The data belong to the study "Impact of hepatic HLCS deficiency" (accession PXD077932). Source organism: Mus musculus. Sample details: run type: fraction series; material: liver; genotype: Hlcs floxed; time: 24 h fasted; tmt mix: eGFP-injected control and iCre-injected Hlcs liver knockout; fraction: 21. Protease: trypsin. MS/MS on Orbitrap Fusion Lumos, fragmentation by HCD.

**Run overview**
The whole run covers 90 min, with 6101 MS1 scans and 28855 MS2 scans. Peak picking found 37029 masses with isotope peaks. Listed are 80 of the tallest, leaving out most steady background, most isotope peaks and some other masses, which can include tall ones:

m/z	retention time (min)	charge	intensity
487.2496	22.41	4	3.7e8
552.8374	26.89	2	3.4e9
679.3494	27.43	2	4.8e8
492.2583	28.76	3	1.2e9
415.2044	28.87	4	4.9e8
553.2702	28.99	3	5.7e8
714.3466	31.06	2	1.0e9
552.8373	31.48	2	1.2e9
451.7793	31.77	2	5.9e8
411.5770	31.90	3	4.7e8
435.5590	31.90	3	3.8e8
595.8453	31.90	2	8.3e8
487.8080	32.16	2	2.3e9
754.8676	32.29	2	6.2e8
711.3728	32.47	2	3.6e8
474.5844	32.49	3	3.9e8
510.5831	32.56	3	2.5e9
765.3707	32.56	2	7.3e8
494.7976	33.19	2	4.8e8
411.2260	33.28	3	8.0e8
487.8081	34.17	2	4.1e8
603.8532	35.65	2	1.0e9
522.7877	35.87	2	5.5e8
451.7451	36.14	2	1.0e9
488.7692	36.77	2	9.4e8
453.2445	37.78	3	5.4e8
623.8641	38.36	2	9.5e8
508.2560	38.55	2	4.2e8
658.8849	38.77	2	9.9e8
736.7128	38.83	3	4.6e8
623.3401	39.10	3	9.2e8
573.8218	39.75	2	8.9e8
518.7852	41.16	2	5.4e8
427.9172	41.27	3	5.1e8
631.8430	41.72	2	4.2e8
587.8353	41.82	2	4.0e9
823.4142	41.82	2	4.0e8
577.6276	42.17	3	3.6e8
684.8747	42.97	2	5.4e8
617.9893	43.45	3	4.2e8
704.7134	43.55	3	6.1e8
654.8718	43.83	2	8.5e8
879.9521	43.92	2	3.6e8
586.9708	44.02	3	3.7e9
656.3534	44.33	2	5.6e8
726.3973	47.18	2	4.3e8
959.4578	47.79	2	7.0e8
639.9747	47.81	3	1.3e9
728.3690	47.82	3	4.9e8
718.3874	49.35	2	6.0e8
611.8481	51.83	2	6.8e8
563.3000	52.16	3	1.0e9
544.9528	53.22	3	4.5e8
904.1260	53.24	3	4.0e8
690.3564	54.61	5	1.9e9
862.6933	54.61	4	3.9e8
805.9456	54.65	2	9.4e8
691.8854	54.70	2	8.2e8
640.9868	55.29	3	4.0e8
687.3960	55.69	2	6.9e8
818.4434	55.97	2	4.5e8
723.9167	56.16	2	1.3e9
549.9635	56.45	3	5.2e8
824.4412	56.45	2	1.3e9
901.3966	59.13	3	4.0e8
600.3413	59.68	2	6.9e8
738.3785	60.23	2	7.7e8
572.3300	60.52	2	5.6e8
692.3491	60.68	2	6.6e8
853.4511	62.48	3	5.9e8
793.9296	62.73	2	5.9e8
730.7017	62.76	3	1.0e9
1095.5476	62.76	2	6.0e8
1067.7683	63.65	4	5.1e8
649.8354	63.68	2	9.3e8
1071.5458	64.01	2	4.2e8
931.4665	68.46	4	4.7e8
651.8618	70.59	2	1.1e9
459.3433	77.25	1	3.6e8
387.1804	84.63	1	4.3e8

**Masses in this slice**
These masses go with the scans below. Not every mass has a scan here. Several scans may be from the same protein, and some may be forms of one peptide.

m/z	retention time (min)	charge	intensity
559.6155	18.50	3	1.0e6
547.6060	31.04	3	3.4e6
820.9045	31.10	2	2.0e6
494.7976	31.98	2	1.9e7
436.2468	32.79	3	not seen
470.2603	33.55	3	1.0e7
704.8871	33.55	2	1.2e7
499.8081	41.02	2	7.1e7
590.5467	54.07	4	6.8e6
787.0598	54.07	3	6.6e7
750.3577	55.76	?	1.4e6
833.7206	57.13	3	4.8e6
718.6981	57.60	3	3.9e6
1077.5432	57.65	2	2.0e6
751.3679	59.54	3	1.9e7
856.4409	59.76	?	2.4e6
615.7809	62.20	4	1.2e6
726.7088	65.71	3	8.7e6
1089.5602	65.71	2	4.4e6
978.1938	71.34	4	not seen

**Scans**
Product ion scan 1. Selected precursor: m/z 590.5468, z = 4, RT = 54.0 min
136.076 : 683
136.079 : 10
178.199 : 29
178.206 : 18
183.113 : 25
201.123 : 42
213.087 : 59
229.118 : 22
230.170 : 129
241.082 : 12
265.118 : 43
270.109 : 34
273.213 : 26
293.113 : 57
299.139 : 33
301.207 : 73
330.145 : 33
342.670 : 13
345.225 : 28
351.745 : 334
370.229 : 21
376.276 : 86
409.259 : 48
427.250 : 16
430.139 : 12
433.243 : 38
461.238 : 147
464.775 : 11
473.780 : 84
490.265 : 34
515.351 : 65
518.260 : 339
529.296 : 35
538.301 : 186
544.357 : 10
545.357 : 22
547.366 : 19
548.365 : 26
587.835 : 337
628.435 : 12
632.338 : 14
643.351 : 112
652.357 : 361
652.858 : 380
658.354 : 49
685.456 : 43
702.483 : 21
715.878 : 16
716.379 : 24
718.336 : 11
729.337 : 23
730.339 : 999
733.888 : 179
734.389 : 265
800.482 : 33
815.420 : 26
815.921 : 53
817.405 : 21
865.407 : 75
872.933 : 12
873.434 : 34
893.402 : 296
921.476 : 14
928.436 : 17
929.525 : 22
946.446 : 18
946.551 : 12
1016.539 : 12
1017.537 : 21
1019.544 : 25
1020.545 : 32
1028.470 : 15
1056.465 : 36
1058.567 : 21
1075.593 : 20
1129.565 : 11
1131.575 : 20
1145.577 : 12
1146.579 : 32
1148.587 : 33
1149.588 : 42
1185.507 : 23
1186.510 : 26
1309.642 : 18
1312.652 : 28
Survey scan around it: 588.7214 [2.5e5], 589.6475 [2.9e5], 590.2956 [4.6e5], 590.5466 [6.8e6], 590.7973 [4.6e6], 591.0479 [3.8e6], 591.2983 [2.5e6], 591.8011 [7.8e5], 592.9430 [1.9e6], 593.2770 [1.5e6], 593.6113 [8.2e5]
Peptide: (tmt)-AC(cam)GPDYYEVEEDGIRK(tmt)
Confidence: secure
Assigned peaks: b5 = 730.339, Y immonium = 136.076, y9²⁺+i = 652.858, y9²⁺ = 652.357, b3 = 518.260, y8²⁺ = 587.835, y4²⁺ = 351.745, b6 = 893.402, y10²⁺+i = 734.389, y7²⁺ = 538.301, y10²⁺ = 733.888, b2 = 461.238, cleaved tag = 230.170, y9-H2O²⁺ = 643.351, y1 = 376.276, y6²⁺ = 473.780, a6 = 865.407, b1 = 301.207, y2-NH3 = 515.351, internal-PD = 213.087, internal-YE = 293.113, y5²⁺ = 409.259, y4-NH3 = 685.456, internal-YE-CO = 265.118, internal-EV-CO = 201.123, a2 = 433.243, b7 = 1056.465, y7-H2O²⁺ = 529.296, internal-GPD = 270.109, a3 = 490.265, y5-NH3 = 800.482, b8+i = 1186.510, y11²⁺ = 815.420, a1 = 273.213, b8 = 1185.507, y6-NH3 = 929.525, internal-EV = 229.118, y7-NH3 = 1058.567, y4 = 702.483, y7 = 1075.593, a7 = 1028.470, internal-C(cam)GPD = 430.139, y6 = 946.551, y3-NH3 = 628.435, y12²⁺ = 872.933, y6-H2O²⁺ = 464.775

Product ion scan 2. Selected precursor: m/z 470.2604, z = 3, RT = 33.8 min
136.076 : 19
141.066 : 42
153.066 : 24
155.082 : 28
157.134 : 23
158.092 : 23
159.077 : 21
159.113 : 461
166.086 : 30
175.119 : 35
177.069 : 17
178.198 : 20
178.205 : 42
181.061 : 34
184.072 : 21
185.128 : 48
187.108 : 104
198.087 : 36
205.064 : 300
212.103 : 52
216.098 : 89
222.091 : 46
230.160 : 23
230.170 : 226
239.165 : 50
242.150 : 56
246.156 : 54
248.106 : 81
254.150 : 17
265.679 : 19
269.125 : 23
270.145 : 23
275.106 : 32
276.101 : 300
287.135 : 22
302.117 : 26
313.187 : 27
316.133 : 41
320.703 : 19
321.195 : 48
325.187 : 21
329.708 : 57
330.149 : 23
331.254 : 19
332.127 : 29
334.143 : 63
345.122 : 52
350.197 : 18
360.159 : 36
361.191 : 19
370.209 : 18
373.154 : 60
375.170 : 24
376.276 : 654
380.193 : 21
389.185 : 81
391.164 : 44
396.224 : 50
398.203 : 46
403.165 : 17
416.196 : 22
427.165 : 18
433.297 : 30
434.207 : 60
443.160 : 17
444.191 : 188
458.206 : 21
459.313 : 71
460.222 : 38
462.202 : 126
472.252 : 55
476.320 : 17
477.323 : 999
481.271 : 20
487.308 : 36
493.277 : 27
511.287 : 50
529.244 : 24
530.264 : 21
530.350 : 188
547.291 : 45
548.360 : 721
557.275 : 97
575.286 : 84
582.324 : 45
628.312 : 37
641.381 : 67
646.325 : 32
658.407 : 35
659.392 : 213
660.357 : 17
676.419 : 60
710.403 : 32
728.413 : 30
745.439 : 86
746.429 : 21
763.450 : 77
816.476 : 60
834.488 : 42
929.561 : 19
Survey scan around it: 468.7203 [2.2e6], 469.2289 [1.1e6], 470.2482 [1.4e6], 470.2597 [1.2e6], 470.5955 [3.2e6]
Peptide: SVM(ox)GALASQATK(tmt)
Confidence: secure
Assigned peaks: y2 = 477.323, y3 = 548.360, y1 = 376.276, a2 = 159.113, internal-M(ox)G = 205.064, internal-M(ox)GA = 276.101, cleaved tag = 230.170, y4-NH3 = 659.392, b5-H2O = 444.191, y3-H2O = 530.350, b5 = 462.202, b2 = 187.108, b6-H2O = 557.275, internal-SQ = 216.098, y5-H2O = 745.439, b6 = 575.286, internal-M(ox)GAL = 389.185, y5 = 763.450, y2-H2O = 459.313, b3 = 334.143, b4-H2O = 373.154, a5 = 434.207, y6-H2O = 816.476, y4 = 676.419, y4-H2O²⁺ = 329.708, internal-GAL = 242.150, b6-CH4SO = 511.287, y2²⁺ = 239.165, internal-AL = 185.128, b5-CH4SO = 398.203, a6 = 547.291, b7-CH4SO = 582.324, b4 = 391.164, internal-AS-H2O = 141.066, y6 = 834.488, b3-H2O = 316.133, b7-H2O = 628.312, internal-SQ-H2O = 198.087, y4-H2O = 658.407, b7 = 646.325, internal-GALA = 313.187, internal-VM(ox)GA = 375.170, b3-CH4SO = 270.145, y2-H2O²⁺ = 230.160, internal-ASQ-H2O = 269.125, internal-AL-CO = 157.134, internal-ASQ = 287.135, y5-NH3 = 746.429, internal-AS = 159.077, y3-H2O²⁺ = 265.679, y7-H2O = 929.561, internal-M(ox)G-CO = 177.069

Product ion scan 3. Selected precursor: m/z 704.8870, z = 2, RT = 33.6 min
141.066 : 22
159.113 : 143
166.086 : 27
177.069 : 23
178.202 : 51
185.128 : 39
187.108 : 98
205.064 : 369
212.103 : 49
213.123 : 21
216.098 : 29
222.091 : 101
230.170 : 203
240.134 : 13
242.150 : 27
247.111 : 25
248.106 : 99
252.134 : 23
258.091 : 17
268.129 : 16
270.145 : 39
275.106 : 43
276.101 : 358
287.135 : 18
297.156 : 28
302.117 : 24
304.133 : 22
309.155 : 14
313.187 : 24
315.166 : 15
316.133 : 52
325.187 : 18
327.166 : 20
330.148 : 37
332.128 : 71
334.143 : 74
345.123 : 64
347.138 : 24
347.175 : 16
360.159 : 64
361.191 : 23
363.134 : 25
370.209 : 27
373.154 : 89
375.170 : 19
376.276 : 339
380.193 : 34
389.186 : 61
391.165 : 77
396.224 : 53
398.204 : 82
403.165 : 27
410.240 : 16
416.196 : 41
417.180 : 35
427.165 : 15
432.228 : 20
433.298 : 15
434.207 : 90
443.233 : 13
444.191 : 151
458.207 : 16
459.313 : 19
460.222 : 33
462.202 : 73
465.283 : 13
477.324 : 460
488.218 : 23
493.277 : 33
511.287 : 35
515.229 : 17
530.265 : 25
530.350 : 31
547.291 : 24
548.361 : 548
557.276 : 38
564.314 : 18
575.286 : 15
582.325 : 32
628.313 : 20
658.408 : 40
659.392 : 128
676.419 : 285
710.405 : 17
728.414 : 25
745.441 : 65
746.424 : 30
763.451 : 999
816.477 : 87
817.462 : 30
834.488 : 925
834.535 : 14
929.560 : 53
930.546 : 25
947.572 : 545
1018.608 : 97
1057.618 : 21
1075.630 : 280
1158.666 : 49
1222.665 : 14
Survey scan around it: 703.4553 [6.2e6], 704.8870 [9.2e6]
The same neutral mass as scan 2, at another charge and at about the same time. The peaks in common include scan 2's b5, b6, y1, y2, y3, y4, y5 and y6.
Peptide: SVM(ox)GALASQATK(tmt)
Confidence: secure
Assigned peaks: y5 = 763.451, y6 = 834.488, y3 = 548.361, y7 = 947.572, y2 = 477.324, internal-M(ox)G = 205.064, internal-M(ox)GA = 276.101, y1 = 376.276, y4 = 676.419, y9 = 1075.630, cleaved tag = 230.170, b5-H2O = 444.191, a2 = 159.113, y4-NH3 = 659.392, b2 = 187.108, y8 = 1018.608, a5 = 434.207, b4-H2O = 373.154, y6-H2O = 816.477, b5-CH4SO = 398.204, b4 = 391.165, b3 = 334.143, b5 = 462.202, y5-H2O = 745.441, internal-M(ox)GAL = 389.186, y7-H2O = 929.560, b3-H2O = 316.133, y10-CH4SO = 1158.666, y4-H2O = 658.408, internal-AL = 185.128, b3-CH4SO = 270.145, b6-H2O = 557.276, b6-CH4SO = 511.287, b7-CH4SO = 582.325, y3-H2O = 530.350, y6-NH3 = 817.462, y5-NH3 = 746.424, internal-SQ = 216.098, internal-GAL = 242.150, internal-VM(ox) = 247.111, y7-NH3 = 930.546, a6 = 547.291, internal-GALA = 313.187, internal-M(ox)G-CO = 177.069, internal-VM(ox)G = 304.133, y9-H2O = 1057.618, b4-CH4SO = 327.166, b7-H2O = 628.313, internal-VM(ox)GA = 375.170, y2-H2O = 459.313, internal-ASQ = 287.135, b6 = 575.286, y10 = 1222.665, y7-H2O²⁺ = 465.283

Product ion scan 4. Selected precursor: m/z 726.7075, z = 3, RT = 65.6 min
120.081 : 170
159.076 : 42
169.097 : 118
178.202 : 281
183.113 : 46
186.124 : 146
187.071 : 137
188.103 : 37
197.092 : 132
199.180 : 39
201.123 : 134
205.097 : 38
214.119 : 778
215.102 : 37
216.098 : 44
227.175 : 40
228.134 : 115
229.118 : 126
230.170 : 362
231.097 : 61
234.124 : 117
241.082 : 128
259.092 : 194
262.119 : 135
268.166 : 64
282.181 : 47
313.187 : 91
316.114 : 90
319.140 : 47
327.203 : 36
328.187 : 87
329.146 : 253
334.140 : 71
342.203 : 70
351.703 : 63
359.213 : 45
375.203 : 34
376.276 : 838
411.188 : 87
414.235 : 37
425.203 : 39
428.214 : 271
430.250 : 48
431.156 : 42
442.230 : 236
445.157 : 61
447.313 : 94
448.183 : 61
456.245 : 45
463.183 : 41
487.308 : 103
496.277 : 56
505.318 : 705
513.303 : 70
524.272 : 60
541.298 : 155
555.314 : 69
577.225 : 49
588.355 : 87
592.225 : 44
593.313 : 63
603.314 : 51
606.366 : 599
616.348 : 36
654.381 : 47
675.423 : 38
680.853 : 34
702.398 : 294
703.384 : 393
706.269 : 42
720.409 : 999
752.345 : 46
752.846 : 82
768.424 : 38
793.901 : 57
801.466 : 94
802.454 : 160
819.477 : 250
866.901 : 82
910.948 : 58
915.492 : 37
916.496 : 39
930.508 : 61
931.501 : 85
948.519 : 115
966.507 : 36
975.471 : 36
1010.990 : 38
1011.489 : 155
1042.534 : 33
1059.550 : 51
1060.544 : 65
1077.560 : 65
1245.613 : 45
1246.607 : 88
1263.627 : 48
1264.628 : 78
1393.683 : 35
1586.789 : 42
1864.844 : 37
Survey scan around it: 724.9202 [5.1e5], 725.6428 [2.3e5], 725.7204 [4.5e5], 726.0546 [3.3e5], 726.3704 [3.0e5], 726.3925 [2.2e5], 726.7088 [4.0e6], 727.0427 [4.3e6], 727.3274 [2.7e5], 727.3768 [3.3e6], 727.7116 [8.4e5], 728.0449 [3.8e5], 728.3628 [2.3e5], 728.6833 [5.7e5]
Peptide: VNVDIINFGEEEVNTEK(tmt)
Confidence: secure
Assigned peaks: y4 = 720.409, y1 = 376.276, b2 = 214.119, y2 = 505.318, y3 = 606.366, y4-NH3 = 703.384, cleaved tag = 230.170, y4-H2O = 702.398, b4 = 428.214, internal-NVD = 329.146, y5 = 819.477, internal-NVDI = 442.230, internal-EE = 259.092, F immonium = 120.081, y5-NH3 = 802.454, b5 = 541.298, a2 = 186.124, internal-GE = 187.071, internal-NF = 262.119, internal-DI-CO = 201.123, b2-NH3 = 197.092, internal-EE-H2O = 241.082, internal-DI = 229.118, internal-NF-CO = 234.124, internal-IN = 228.134, y6 = 948.519, y2-H2O = 487.308, y5-H2O = 801.466, b3 = 313.187, internal-GEE = 316.114, y9-NH3 = 1246.607, internal-VDI = 328.187, y3-H2O = 588.355, b4-NH3 = 411.188, y6-NH3 = 931.501, internal-FGE = 334.140, a5 = 513.303, internal-DII = 342.203, y7-NH3 = 1060.544, y7 = 1077.560, y4-H2O²⁺ = 351.703, y6-H2O = 930.508, internal-GEEE = 445.157, internal-TE = 231.097, internal-NFGE = 448.183, b5-NH3 = 524.272, y7-H2O = 1059.550, y9 = 1263.627, b6 = 654.381, internal-NFG = 319.140, y9-H2O = 1245.613, internal-DIIN = 456.245, internal-NT = 216.098, internal-GE-CO = 159.076, internal-FGEE = 463.183, internal-II = 227.175, internal-II-CO = 199.180, b8+i = 916.496, internal-FG = 205.097, b7 = 768.424, internal-NT-CO = 188.103, internal-VD = 215.102, b8 = 915.492, internal-INF = 375.203

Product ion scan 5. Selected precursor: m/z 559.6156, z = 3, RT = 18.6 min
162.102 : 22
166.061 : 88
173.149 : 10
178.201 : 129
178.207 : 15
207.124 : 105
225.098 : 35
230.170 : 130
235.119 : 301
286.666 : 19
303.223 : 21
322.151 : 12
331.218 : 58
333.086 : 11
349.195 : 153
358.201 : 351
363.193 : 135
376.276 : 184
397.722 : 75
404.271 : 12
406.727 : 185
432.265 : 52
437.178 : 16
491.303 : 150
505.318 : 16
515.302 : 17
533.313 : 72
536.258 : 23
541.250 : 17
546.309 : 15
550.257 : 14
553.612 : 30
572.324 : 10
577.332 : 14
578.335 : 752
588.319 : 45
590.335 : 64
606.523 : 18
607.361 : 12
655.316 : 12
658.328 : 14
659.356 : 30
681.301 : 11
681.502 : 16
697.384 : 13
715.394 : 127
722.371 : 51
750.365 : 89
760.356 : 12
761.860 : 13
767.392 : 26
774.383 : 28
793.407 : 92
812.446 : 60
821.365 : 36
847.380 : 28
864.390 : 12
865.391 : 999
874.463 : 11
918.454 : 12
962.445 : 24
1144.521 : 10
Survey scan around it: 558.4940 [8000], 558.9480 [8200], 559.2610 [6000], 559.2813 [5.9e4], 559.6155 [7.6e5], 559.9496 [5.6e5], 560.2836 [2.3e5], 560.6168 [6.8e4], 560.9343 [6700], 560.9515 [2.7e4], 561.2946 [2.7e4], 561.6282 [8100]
Peptide: (tmt)-TTTGC(cam)DPHSDK(tmt)
Confidence: secure
Assigned peaks: b6 = 865.391, y3 = 578.335, y4²⁺ = 358.201, internal-PH = 235.119, y5²⁺ = 406.727, y1 = 376.276, y4-H2O²⁺ = 349.195, y2 = 491.303, cleaved tag = 230.170, y4 = 715.394, internal-PH-CO = 207.124, b5 = 750.365, y5-H2O²⁺ = 397.722, b3 = 533.313, b4 = 590.335, y5 = 812.446, b1 = 331.218, b2 = 432.265, a5 = 722.371, internal-HS = 225.098, precursor-H2O³⁺ = 553.612, b6-H2O = 847.380, b7 = 962.445, a1 = 303.223, b3-H2O = 515.302, b8-H2O²⁺ = 541.250, a3 = 505.318, internal-DPHS = 437.178, b8²⁺ = 550.257, y4-H2O = 697.384, a2 = 404.271, internal-PHS = 322.151, internal-GC(cam)D = 333.086, b4-H2O = 572.324, y8 = 1144.521

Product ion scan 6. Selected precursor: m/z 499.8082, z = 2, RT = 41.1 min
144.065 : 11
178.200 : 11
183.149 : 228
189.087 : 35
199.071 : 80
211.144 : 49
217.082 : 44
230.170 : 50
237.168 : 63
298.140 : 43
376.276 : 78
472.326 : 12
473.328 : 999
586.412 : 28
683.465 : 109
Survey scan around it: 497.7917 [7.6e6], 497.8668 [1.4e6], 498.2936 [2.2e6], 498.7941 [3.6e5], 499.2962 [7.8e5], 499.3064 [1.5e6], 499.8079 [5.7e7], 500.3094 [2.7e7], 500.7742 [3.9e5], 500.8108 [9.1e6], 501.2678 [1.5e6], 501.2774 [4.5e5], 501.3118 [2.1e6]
Peptide: DTVPIPK(tmt)
Confidence: secure
Assigned peaks: y2 = 473.328, internal-PI-CO = 183.149, y4 = 683.465, b2-H2O = 199.071, y1 = 376.276, cleaved tag = 230.170, internal-PI = 211.144, b2 = 217.082, b3-H2O = 298.140, a2 = 189.087, y3 = 586.412

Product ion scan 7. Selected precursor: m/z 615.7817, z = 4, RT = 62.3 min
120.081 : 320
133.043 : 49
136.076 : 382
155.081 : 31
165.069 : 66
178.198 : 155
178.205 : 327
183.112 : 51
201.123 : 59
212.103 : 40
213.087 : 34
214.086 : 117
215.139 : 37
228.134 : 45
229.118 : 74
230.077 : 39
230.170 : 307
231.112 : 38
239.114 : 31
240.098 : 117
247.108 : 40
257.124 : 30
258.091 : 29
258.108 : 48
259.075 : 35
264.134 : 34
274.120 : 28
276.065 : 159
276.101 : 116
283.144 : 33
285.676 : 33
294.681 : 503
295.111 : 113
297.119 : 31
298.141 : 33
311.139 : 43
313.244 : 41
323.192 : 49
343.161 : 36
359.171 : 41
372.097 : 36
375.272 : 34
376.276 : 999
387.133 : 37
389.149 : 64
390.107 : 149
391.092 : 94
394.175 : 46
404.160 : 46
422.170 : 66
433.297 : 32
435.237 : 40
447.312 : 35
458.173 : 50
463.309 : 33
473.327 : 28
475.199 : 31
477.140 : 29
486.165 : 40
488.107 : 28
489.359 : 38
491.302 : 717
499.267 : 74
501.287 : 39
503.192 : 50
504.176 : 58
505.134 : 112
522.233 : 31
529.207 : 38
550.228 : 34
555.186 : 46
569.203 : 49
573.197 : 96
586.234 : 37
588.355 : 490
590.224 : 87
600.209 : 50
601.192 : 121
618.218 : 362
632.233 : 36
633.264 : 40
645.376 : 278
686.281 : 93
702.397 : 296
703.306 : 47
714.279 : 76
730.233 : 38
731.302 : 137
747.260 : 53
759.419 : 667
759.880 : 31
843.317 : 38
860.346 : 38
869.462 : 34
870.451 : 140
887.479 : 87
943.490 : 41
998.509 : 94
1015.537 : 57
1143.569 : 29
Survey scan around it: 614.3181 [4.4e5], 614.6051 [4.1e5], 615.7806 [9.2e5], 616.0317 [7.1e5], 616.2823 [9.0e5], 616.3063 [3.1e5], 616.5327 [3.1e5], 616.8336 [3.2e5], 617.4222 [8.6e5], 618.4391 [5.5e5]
Peptide: IDC(cam)DNLEQYFM(ox)QQGGGPDK(tmt)
Confidence: secure
Assigned peaks: y1 = 376.276, y2 = 491.302, y6 = 759.419, y3²⁺ = 294.681, y3 = 588.355, Y immonium = 136.076, b5 = 618.218, F immonium = 120.081, cleaved tag = 230.170, y5 = 702.397, y4 = 645.376, internal-DC(cam) = 276.065, internal-C(cam)DN = 390.107, y7-NH3 = 870.451, b6 = 731.302, b5-NH3 = 601.192, internal-EQ-H2O = 240.098, internal-M(ox)Q = 276.101, internal-FM(ox) = 295.111, internal-DC(cam)DN = 505.134, internal-DC(cam)D = 391.092, y8-NH3 = 998.509, y7 = 887.479, a5 = 590.224, b6-NH3 = 714.279, y8-H2O²⁺ = 499.267, b2 = 229.118, b3 = 389.149, a2 = 201.123, b4 = 504.176, y8 = 1015.537, internal-C(cam)DNL = 503.192, b5-H2O = 600.209, internal-YFM(ox) = 458.173, C(cam) immonium = 133.043, y4²⁺ = 323.192, internal-EQ = 258.108, a6 = 703.306, internal-M(ox)QQ = 404.160, internal-NL = 228.134, internal-YF = 311.139, b4-H2O = 486.165, y7-H2O²⁺ = 435.237, internal-GGP = 212.103, internal-DN = 230.077, b7-NH3 = 843.317, b7 = 860.346, internal-QYFM(ox) = 586.234, internal-DNL = 343.161, y7-H2O = 869.462, internal-PD = 213.087, y3-H2O²⁺ = 285.676, internal-YF-CO = 283.144, internal-GP = 155.081, internal-QQ = 257.124

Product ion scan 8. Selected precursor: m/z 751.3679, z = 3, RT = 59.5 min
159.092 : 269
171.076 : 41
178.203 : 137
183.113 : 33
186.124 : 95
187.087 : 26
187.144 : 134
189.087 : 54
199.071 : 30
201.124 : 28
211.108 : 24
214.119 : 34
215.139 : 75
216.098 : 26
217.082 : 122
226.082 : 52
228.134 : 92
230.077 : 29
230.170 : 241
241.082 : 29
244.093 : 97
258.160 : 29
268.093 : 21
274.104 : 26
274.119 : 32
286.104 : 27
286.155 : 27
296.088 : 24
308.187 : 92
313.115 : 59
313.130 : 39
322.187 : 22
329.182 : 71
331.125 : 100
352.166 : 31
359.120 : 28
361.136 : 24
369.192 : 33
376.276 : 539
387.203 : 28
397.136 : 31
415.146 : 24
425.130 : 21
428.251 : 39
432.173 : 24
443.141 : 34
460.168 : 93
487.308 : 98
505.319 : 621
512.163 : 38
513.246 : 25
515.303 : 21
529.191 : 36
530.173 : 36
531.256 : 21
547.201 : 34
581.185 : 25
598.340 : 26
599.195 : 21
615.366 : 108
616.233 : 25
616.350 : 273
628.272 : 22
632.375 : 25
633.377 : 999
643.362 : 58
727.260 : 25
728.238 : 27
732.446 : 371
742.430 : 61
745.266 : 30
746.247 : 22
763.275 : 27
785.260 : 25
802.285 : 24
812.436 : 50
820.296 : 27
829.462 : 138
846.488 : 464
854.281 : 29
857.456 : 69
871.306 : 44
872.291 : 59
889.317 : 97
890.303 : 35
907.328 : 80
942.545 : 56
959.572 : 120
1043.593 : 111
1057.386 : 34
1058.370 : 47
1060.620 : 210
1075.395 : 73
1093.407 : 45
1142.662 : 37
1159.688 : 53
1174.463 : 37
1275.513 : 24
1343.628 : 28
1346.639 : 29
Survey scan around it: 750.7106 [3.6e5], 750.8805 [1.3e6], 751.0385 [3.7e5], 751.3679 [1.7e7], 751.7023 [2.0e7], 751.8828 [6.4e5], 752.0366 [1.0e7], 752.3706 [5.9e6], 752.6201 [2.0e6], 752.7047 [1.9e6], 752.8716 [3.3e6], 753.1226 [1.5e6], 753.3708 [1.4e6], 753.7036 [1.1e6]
Peptide: none found

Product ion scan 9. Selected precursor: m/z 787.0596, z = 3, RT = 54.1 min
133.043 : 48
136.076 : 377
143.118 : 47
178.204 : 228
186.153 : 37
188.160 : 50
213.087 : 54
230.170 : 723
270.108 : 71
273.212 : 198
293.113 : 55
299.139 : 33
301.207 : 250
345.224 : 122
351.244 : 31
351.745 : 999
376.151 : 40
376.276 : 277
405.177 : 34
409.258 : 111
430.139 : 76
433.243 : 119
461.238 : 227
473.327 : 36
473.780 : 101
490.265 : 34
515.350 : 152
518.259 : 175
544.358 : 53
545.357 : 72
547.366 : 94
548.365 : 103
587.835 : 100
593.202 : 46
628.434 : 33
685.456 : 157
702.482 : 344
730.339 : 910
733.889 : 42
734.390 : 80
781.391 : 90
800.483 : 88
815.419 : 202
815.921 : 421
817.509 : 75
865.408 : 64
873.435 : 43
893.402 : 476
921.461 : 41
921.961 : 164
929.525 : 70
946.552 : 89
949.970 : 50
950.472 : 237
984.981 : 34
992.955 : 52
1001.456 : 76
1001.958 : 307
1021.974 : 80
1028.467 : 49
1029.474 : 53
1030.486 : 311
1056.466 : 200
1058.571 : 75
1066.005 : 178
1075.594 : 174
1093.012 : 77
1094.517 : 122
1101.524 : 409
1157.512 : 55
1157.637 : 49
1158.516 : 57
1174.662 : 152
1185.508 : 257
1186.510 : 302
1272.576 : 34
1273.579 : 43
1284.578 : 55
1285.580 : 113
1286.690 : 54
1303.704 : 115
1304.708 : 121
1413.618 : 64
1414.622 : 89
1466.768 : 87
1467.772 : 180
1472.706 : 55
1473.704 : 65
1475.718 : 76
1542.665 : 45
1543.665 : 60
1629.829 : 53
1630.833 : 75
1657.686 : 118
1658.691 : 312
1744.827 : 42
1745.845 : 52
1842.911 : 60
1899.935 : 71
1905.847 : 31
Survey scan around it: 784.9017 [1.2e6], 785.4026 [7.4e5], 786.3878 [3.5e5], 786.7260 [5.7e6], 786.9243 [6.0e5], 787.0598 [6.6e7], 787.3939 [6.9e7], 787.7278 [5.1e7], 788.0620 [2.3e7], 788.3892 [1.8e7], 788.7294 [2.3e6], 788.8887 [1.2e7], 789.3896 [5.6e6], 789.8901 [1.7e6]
The same neutral mass as scan 1, in a different charge state and at about the same time. Recurring here: scan 1's y4²⁺, y5²⁺, y6, y6²⁺, y7, y8²⁺, y10²⁺ and y11²⁺.
Peptide: (tmt)-AC(cam)GPDYYEVEEDGIRK(tmt)
Confidence: secure
Assigned peaks: y4²⁺ = 351.745, b5 = 730.339, cleaved tag = 230.170, b6 = 893.402, Y immonium = 136.076, y4 = 702.482, b8+i = 1186.510, y1 = 376.276, b8 = 1185.508, b1 = 301.207, b2 = 461.238, y11²⁺ = 815.419, b7 = 1056.466, a1 = 273.212, b3 = 518.259, y7 = 1075.594, y4-NH3 = 685.456, y8 = 1174.662, y2-NH3 = 515.350, y9+i = 1304.708, a2 = 433.243, b12 = 1657.686, y9 = 1303.704, y5²⁺ = 409.258, y6²⁺ = 473.780, y8²⁺ = 587.835, precursor-NH3³⁺ = 781.391, b10+i = 1414.622, y6 = 946.552, y5-NH3 = 800.483, y10 = 1466.768, internal-C(cam)GPD = 430.139, y5 = 817.509, y7-NH3 = 1058.571, y11+i = 1630.833, internal-GPD = 270.108, y6-NH3 = 929.525, b10 = 1413.618, a6 = 865.408, b11+i = 1543.665, a8+i = 1158.516, internal-YE = 293.113, a8 = 1157.512, b9 = 1284.578, y9-NH3 = 1286.690, internal-PD = 213.087, y11 = 1629.829, a7+i = 1029.474, y14²⁺ = 949.970, a7 = 1028.467, y8-NH3 = 1157.637, C(cam) immonium = 133.043, b11 = 1542.665, y10²⁺ = 733.889, y13²⁺ = 921.461, internal-PDY = 376.151, a3 = 490.265, y3-NH3 = 628.434

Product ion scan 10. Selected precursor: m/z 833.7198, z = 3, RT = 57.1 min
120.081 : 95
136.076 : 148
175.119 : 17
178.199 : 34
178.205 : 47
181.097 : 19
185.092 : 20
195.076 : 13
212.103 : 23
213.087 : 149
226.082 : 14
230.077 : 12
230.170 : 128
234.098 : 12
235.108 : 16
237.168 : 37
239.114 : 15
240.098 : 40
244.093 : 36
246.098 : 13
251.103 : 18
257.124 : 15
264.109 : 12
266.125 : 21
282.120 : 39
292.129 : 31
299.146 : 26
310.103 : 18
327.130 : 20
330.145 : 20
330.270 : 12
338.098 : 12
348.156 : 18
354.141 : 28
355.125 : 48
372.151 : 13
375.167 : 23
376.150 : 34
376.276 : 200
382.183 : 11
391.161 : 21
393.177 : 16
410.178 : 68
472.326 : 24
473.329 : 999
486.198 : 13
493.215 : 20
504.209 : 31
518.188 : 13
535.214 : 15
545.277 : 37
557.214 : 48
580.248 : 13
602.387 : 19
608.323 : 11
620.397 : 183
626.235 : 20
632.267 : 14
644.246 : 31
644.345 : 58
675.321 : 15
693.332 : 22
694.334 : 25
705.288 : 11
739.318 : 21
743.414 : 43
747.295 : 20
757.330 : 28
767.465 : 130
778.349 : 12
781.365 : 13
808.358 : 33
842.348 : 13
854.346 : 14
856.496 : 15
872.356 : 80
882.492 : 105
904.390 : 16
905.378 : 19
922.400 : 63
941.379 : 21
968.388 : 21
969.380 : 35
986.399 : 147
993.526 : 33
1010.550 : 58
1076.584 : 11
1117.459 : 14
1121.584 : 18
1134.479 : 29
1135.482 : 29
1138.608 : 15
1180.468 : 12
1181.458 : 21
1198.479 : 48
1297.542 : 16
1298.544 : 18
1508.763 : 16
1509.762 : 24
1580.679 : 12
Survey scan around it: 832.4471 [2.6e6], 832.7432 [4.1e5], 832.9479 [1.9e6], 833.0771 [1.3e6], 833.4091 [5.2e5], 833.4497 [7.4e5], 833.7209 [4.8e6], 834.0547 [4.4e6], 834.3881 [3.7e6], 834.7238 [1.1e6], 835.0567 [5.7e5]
Peptide: GSHQM(ox)SLDNPDYQQDFFPK(tmt)
Confidence: secure
Assigned peaks: y2 = 473.329, y1 = 376.276, y3 = 620.397, internal-PD = 213.087, Y immonium = 136.076, b9 = 986.399, y4 = 767.465, cleaved tag = 230.170, y5 = 882.492, F immonium = 120.081, b8 = 872.356, b4 = 410.178, b9-CH4SO = 922.400, y6 = 1010.550, b5 = 557.214, b11 = 1198.479, b3 = 282.120, y2²⁺ = 237.168, internal-QD = 244.093, b9-NH3 = 969.380, internal-PDY = 376.150, b8-CH4SO = 808.358, y6-NH3 = 993.526, internal-YQ = 292.129, internal-PDYQ = 504.209, b6 = 644.246, b11-CH4SO+i = 1135.482, b11-CH4SO = 1134.479, b7 = 757.330, internal-NP = 212.103, b7-CH4SO = 693.332, internal-QDF = 391.161, b7-H2O = 739.318, internal-HQ = 266.125, b9-H2O = 968.388, b11-NH3 = 1181.458, b6-H2O = 626.235, internal-PDYQQD = 747.295, internal-DNP = 327.130, b5-CH4SO = 493.215, internal-PD-CO = 185.092, y3-H2O = 602.387, y7-NH3 = 1121.584, b12-CH4SO+i = 1298.544, internal-M(ox)SL = 348.156, b12-CH4SO = 1297.542, internal-QQ = 257.124, internal-DYQQ = 535.214, y7 = 1138.608, b8-H2O = 854.346, internal-PDYQQ = 632.267, internal-QQD = 372.151, b6-CH4SO = 580.248, internal-DN = 230.077, b3-H2O = 264.109, b11-H2O = 1180.468, a4 = 382.183

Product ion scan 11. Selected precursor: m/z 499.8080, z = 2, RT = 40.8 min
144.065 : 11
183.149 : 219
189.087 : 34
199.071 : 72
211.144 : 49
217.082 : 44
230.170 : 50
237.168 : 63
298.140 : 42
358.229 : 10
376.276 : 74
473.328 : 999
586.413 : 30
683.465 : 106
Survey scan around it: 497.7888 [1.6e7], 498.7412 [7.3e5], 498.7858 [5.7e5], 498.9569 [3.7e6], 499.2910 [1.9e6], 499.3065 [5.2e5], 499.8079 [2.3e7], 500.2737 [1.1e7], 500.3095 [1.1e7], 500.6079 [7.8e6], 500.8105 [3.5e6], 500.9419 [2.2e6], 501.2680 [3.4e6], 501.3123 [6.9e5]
Same precursor as scan 6 and at about the same time. Recurring here: that scan's b2, y1, y2, y3 and y4.
Peptide: DTVPIPK(tmt)
Confidence: secure
Assigned peaks: y2 = 473.328, internal-PI-CO = 183.149, y4 = 683.465, y1 = 376.276, b2-H2O = 199.071, cleaved tag = 230.170, internal-PI = 211.144, b2 = 217.082, b3-H2O = 298.140, a2 = 189.087, y3 = 586.413

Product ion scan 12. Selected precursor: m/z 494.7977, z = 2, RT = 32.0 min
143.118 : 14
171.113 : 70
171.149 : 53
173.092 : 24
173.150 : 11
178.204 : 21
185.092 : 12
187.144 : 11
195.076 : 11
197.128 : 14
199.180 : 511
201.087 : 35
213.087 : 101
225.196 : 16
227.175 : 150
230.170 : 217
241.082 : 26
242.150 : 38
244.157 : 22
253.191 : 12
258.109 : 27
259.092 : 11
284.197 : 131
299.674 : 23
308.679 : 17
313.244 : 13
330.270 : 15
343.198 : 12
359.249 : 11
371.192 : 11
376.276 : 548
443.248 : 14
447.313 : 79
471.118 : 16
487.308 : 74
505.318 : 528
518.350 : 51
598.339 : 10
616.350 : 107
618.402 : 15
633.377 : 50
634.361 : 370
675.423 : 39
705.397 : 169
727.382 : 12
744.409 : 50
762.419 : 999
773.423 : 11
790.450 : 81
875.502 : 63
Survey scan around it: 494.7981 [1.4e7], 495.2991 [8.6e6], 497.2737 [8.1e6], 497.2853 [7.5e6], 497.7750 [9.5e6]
Peptide: LLGAEEK(tmt)
Confidence: probable
Assigned peaks: y5 = 762.419, y1 = 376.276, y2 = 505.318, a2 = 199.180, y3 = 634.361, cleaved tag = 230.170, y4 = 705.397, b2 = 227.175, b3 = 284.197, y3-H2O = 616.350, y2-H2O = 487.308, internal-LG = 171.113, y6 = 875.502, y5-H2O = 744.409, internal-LGA = 242.150, internal-AE = 201.087, internal-GAE = 258.109, internal-EE-H2O = 241.082, internal-AE-CO = 173.092, internal-LG-CO = 143.118, internal-EE = 259.092, internal-LGAE = 371.192, y1-NH3 = 359.249

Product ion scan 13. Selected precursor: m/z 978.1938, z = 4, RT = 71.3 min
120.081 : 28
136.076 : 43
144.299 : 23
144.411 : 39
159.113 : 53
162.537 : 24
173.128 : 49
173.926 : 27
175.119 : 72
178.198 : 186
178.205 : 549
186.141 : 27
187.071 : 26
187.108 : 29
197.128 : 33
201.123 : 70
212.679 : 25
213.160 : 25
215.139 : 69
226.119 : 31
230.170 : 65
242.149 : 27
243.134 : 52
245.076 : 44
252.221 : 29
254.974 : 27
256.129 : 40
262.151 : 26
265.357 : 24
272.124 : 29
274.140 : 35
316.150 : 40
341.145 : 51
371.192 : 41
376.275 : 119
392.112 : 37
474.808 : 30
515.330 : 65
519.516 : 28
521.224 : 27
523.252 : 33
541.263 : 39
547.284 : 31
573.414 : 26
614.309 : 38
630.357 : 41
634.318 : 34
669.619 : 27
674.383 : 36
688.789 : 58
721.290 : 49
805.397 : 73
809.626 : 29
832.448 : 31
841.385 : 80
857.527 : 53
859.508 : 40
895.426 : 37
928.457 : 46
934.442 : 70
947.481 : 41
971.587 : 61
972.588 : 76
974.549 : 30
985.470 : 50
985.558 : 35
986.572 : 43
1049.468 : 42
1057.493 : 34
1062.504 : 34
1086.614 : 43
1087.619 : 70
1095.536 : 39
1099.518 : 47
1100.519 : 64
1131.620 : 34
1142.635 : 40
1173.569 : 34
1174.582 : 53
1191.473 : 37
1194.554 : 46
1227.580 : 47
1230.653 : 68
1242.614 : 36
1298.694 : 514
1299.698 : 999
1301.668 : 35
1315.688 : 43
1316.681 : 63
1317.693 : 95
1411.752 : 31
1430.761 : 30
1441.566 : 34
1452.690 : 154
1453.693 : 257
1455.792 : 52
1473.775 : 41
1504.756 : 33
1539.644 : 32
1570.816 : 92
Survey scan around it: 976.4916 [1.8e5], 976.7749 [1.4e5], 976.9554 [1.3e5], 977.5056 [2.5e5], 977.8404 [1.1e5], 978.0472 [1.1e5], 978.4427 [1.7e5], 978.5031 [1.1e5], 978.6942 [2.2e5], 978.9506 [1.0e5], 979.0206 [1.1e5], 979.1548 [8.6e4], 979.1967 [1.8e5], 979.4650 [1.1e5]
Peptide: (tmt)-ALM(ox)DEEDM(ox)EDVVDADEYLIPQQGFFNSPSTSR
Confidence: probable
Assigned peaks: y13+i = 1453.693, y13 = 1452.690, b5 = 805.397, y1 = 175.119, b6 = 934.442, cleaved tag = 230.170, y10+i = 1100.519, b7-CH4SO = 985.470, y11 = 1227.580, y10 = 1099.518, Y immonium = 136.076, b7 = 1049.468, y10-H2O²⁺ = 541.263, y8 = 895.426, y6 = 634.318, b11 = 1539.644, y5 = 547.284, F immonium = 120.081, y2 = 262.151

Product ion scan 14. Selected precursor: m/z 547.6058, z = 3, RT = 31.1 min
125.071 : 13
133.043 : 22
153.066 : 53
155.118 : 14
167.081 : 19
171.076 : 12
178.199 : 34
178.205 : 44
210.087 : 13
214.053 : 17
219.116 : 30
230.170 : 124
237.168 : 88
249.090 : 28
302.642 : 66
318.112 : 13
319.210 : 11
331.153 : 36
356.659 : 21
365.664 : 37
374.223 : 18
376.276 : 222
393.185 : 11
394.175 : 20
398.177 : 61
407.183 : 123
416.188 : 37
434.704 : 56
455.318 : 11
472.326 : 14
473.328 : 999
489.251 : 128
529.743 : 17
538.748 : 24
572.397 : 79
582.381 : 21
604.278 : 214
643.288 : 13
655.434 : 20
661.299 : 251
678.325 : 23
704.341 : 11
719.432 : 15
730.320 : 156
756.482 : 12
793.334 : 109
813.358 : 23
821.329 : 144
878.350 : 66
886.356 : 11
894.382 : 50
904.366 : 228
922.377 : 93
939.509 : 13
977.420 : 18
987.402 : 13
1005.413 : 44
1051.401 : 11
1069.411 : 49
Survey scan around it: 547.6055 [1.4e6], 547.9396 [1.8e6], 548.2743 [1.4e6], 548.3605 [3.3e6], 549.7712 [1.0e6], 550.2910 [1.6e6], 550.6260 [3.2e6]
Peptide: (tmt)-GSDDGC(cam)TM(ox)VPK(tmt)
Confidence: secure
Assigned peaks: y2 = 473.328, b5 = 661.299, b7-H2O = 904.366, y1 = 376.276, b4 = 604.278, b6 = 821.329, b3 = 489.251, cleaved tag = 230.170, a6 = 793.334, b7 = 922.377, y2²⁺ = 237.168, y3 = 572.397, a7 = 894.382, b8 = 1069.411, b8-CH4SO = 1005.413, internal-TM(ox) = 249.090, C(cam) immonium = 133.043, y4-CH4SO = 655.434, b2 = 374.223, y4 = 719.432, b5-H2O = 643.288, y5-CH4SO = 756.482, b8-H2O = 1051.401, y2-H2O = 455.318

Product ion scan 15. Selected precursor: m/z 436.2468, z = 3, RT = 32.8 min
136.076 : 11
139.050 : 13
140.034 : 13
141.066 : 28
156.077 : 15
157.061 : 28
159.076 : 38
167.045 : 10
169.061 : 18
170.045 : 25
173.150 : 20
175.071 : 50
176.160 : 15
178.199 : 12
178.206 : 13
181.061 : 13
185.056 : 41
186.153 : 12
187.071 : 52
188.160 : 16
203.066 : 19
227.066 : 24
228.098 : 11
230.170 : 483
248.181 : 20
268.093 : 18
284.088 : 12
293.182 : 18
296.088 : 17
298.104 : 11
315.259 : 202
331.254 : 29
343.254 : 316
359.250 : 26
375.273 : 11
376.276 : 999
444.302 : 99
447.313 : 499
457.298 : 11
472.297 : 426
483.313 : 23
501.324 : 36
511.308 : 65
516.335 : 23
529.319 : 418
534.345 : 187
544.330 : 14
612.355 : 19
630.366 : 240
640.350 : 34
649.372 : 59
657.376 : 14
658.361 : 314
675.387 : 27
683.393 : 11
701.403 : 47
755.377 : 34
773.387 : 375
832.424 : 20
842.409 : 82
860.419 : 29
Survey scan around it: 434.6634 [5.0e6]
Peptide: (tmt)-IEGEDSAK(tmt)
Confidence: secure
Assigned peaks: y1 = 376.276, y2 = 447.313, cleaved tag = 230.170, b2 = 472.297, b3 = 529.319, b5 = 773.387, b1 = 343.254, b4 = 658.361, a4 = 630.366, a1 = 315.259, y3 = 534.345, a2 = 444.302, b6-H2O = 842.409, b3-H2O = 511.308, y4 = 649.372, internal-EG = 187.071, internal-DS-CO = 175.071, internal-DS-H2O = 185.056, internal-SA = 159.076, a3 = 501.324, b5-H2O = 755.377, b4-H2O = 640.350, b6 = 860.419, internal-SA-H2O = 141.066, y1-NH3 = 359.250, y3-H2O = 516.335, a6 = 832.424, internal-DS = 203.066, internal-EG-H2O = 169.061

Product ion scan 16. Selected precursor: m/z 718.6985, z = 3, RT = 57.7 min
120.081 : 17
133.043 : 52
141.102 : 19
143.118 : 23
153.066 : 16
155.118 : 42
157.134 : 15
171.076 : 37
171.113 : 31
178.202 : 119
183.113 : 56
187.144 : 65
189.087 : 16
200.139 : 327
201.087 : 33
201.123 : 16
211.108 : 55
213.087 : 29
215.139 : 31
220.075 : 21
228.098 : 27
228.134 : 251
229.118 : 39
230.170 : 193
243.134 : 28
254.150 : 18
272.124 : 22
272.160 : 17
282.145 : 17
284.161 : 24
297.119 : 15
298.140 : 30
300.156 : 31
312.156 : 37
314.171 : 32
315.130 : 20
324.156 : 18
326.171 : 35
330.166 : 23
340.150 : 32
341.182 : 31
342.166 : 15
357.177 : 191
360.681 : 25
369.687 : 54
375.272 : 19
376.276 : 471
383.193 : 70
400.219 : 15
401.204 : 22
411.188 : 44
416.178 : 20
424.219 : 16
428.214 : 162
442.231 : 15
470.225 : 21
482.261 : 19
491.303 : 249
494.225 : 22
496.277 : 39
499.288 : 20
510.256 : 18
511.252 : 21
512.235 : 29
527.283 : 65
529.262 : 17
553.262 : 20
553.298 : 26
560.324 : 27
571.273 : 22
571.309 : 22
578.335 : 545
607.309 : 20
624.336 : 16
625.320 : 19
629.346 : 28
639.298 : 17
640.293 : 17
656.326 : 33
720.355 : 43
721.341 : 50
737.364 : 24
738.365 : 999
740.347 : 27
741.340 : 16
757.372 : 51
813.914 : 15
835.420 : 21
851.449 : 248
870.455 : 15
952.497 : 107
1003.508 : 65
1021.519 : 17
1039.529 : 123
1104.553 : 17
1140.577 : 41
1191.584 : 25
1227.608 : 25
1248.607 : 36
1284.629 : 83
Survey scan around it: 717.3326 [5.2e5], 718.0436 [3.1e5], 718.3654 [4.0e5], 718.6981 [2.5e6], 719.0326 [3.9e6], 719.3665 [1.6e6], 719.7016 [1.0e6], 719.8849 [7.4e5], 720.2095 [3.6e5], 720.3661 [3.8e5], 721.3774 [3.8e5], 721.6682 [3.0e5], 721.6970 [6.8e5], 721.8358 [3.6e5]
Peptide: NLEAVETLGSTSTIC(cam)SDK(tmt)
Confidence: secure
Assigned peaks: y4 = 738.365, y3 = 578.335, y1 = 376.276, a2 = 200.139, b2 = 228.134, y2 = 491.303, y5 = 851.449, cleaved tag = 230.170, b3 = 357.177, b4 = 428.214, y7 = 1039.529, y6 = 952.497, y10 = 1284.629, b5 = 527.283, internal-TL-CO = 187.144, b2-NH3 = 211.108, y4²⁺ = 369.687, C(cam) immonium = 133.043, b7 = 757.372, y4-NH3 = 721.341, b4-NH3 = 411.188, y4-H2O = 720.355, y8 = 1140.577, internal-VE = 229.118, internal-VET-H2O = 312.156, internal-ST-H2O = 171.076, b6 = 656.326, internal-EA = 201.087, b3-NH3 = 340.150, internal-LEA = 314.171, internal-AV = 171.113, internal-TL = 215.139, internal-EAV = 300.156, internal-LE = 243.134, b7-NH3 = 740.347, y3-H2O = 560.324, y4-H2O²⁺ = 360.681, y9 = 1227.608, internal-VET = 330.166, internal-AV-CO = 143.118, internal-AVET = 401.204, a5 = 499.288, internal-TLG-H2O = 254.150, b5-NH3 = 510.256, y7-H2O = 1021.519, internal-TLG = 272.160, b6-NH3 = 639.298, internal-EAV-H2O = 282.145, internal-ST = 189.087, internal-VE-CO = 201.123, b8 = 870.455, a4 = 400.219

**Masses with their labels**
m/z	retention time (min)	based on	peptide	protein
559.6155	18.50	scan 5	(tmt)-TTTGC(cam)DPHSDK(tmt)	Smpd2
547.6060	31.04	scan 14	(tmt)-GSDDGC(cam)TM(ox)VPK(tmt)	Smpd2
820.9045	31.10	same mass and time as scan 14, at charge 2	(tmt)-GSDDGC(cam)TM(ox)VPK(tmt)	Smpd2
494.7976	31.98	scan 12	LLGAEEK(tmt)	Egfr (or a close relative)
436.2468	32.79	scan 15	(tmt)-IEGEDSAK(tmt)	Pck1
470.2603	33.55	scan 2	SVM(ox)GALASQATK(tmt)	Psmd4
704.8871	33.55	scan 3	SVM(ox)GALASQATK(tmt)	Psmd4
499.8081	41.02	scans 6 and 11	DTVPIPK(tmt)	Pck1
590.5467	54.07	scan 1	(tmt)-AC(cam)GPDYYEVEEDGIRK(tmt)	Egfr
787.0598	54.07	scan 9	(tmt)-AC(cam)GPDYYEVEEDGIRK(tmt)	Egfr
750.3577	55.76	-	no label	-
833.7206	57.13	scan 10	GSHQM(ox)SLDNPDYQQDFFPK(tmt)	Egfr
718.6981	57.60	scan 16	NLEAVETLGSTSTIC(cam)SDK(tmt)	Atp1a1 (or a close relative)
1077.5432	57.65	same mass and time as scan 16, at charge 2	NLEAVETLGSTSTIC(cam)SDK(tmt)	Atp1a1 (or a close relative)
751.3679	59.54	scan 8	no label	-
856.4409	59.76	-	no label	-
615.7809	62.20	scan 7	IDC(cam)DNLEQYFM(ox)QQGGGPDK(tmt)	Ddx1
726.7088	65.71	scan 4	VNVDIINFGEEEVNTEK(tmt)	Psmd4
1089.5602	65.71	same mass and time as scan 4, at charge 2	VNVDIINFGEEEVNTEK(tmt)	Psmd4
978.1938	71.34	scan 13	(tmt)-ALM(ox)DEEDM(ox)EDVVDADEYLIPQQGFFNSPSTSR	Egfr

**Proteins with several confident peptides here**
- Scans 1, 9, 10, 12 and 13: 4 peptides of Epidermal growth factor receptor (Egfr, Q01279). These scans cover residues 310-325, 863-869, 1002-1033 and 1161-1179 of its 1210 residues. 1 of the peptides could also come from a close relative.
- Scans 2, 3 and 4: 2 peptides of 26S proteasome non-ATPase regulatory subunit 4 (Psmd4, O35226). These scans cover residues 136-152 and 353-364 of its 376 residues.
- Scans 5 and 14: 2 peptides of Sphingomyelin phosphodiesterase 2 (Smpd2, O70572). These scans cover residues 209-219 and 257-267 of its 419 residues.
- Scans 6, 11 and 15: 2 peptides of Phosphoenolpyruvate carboxykinase, cytosolic [GTP] (Pck1, Q9Z2V4). These scans cover residues 101-107 and 544-551 of its 622 residues.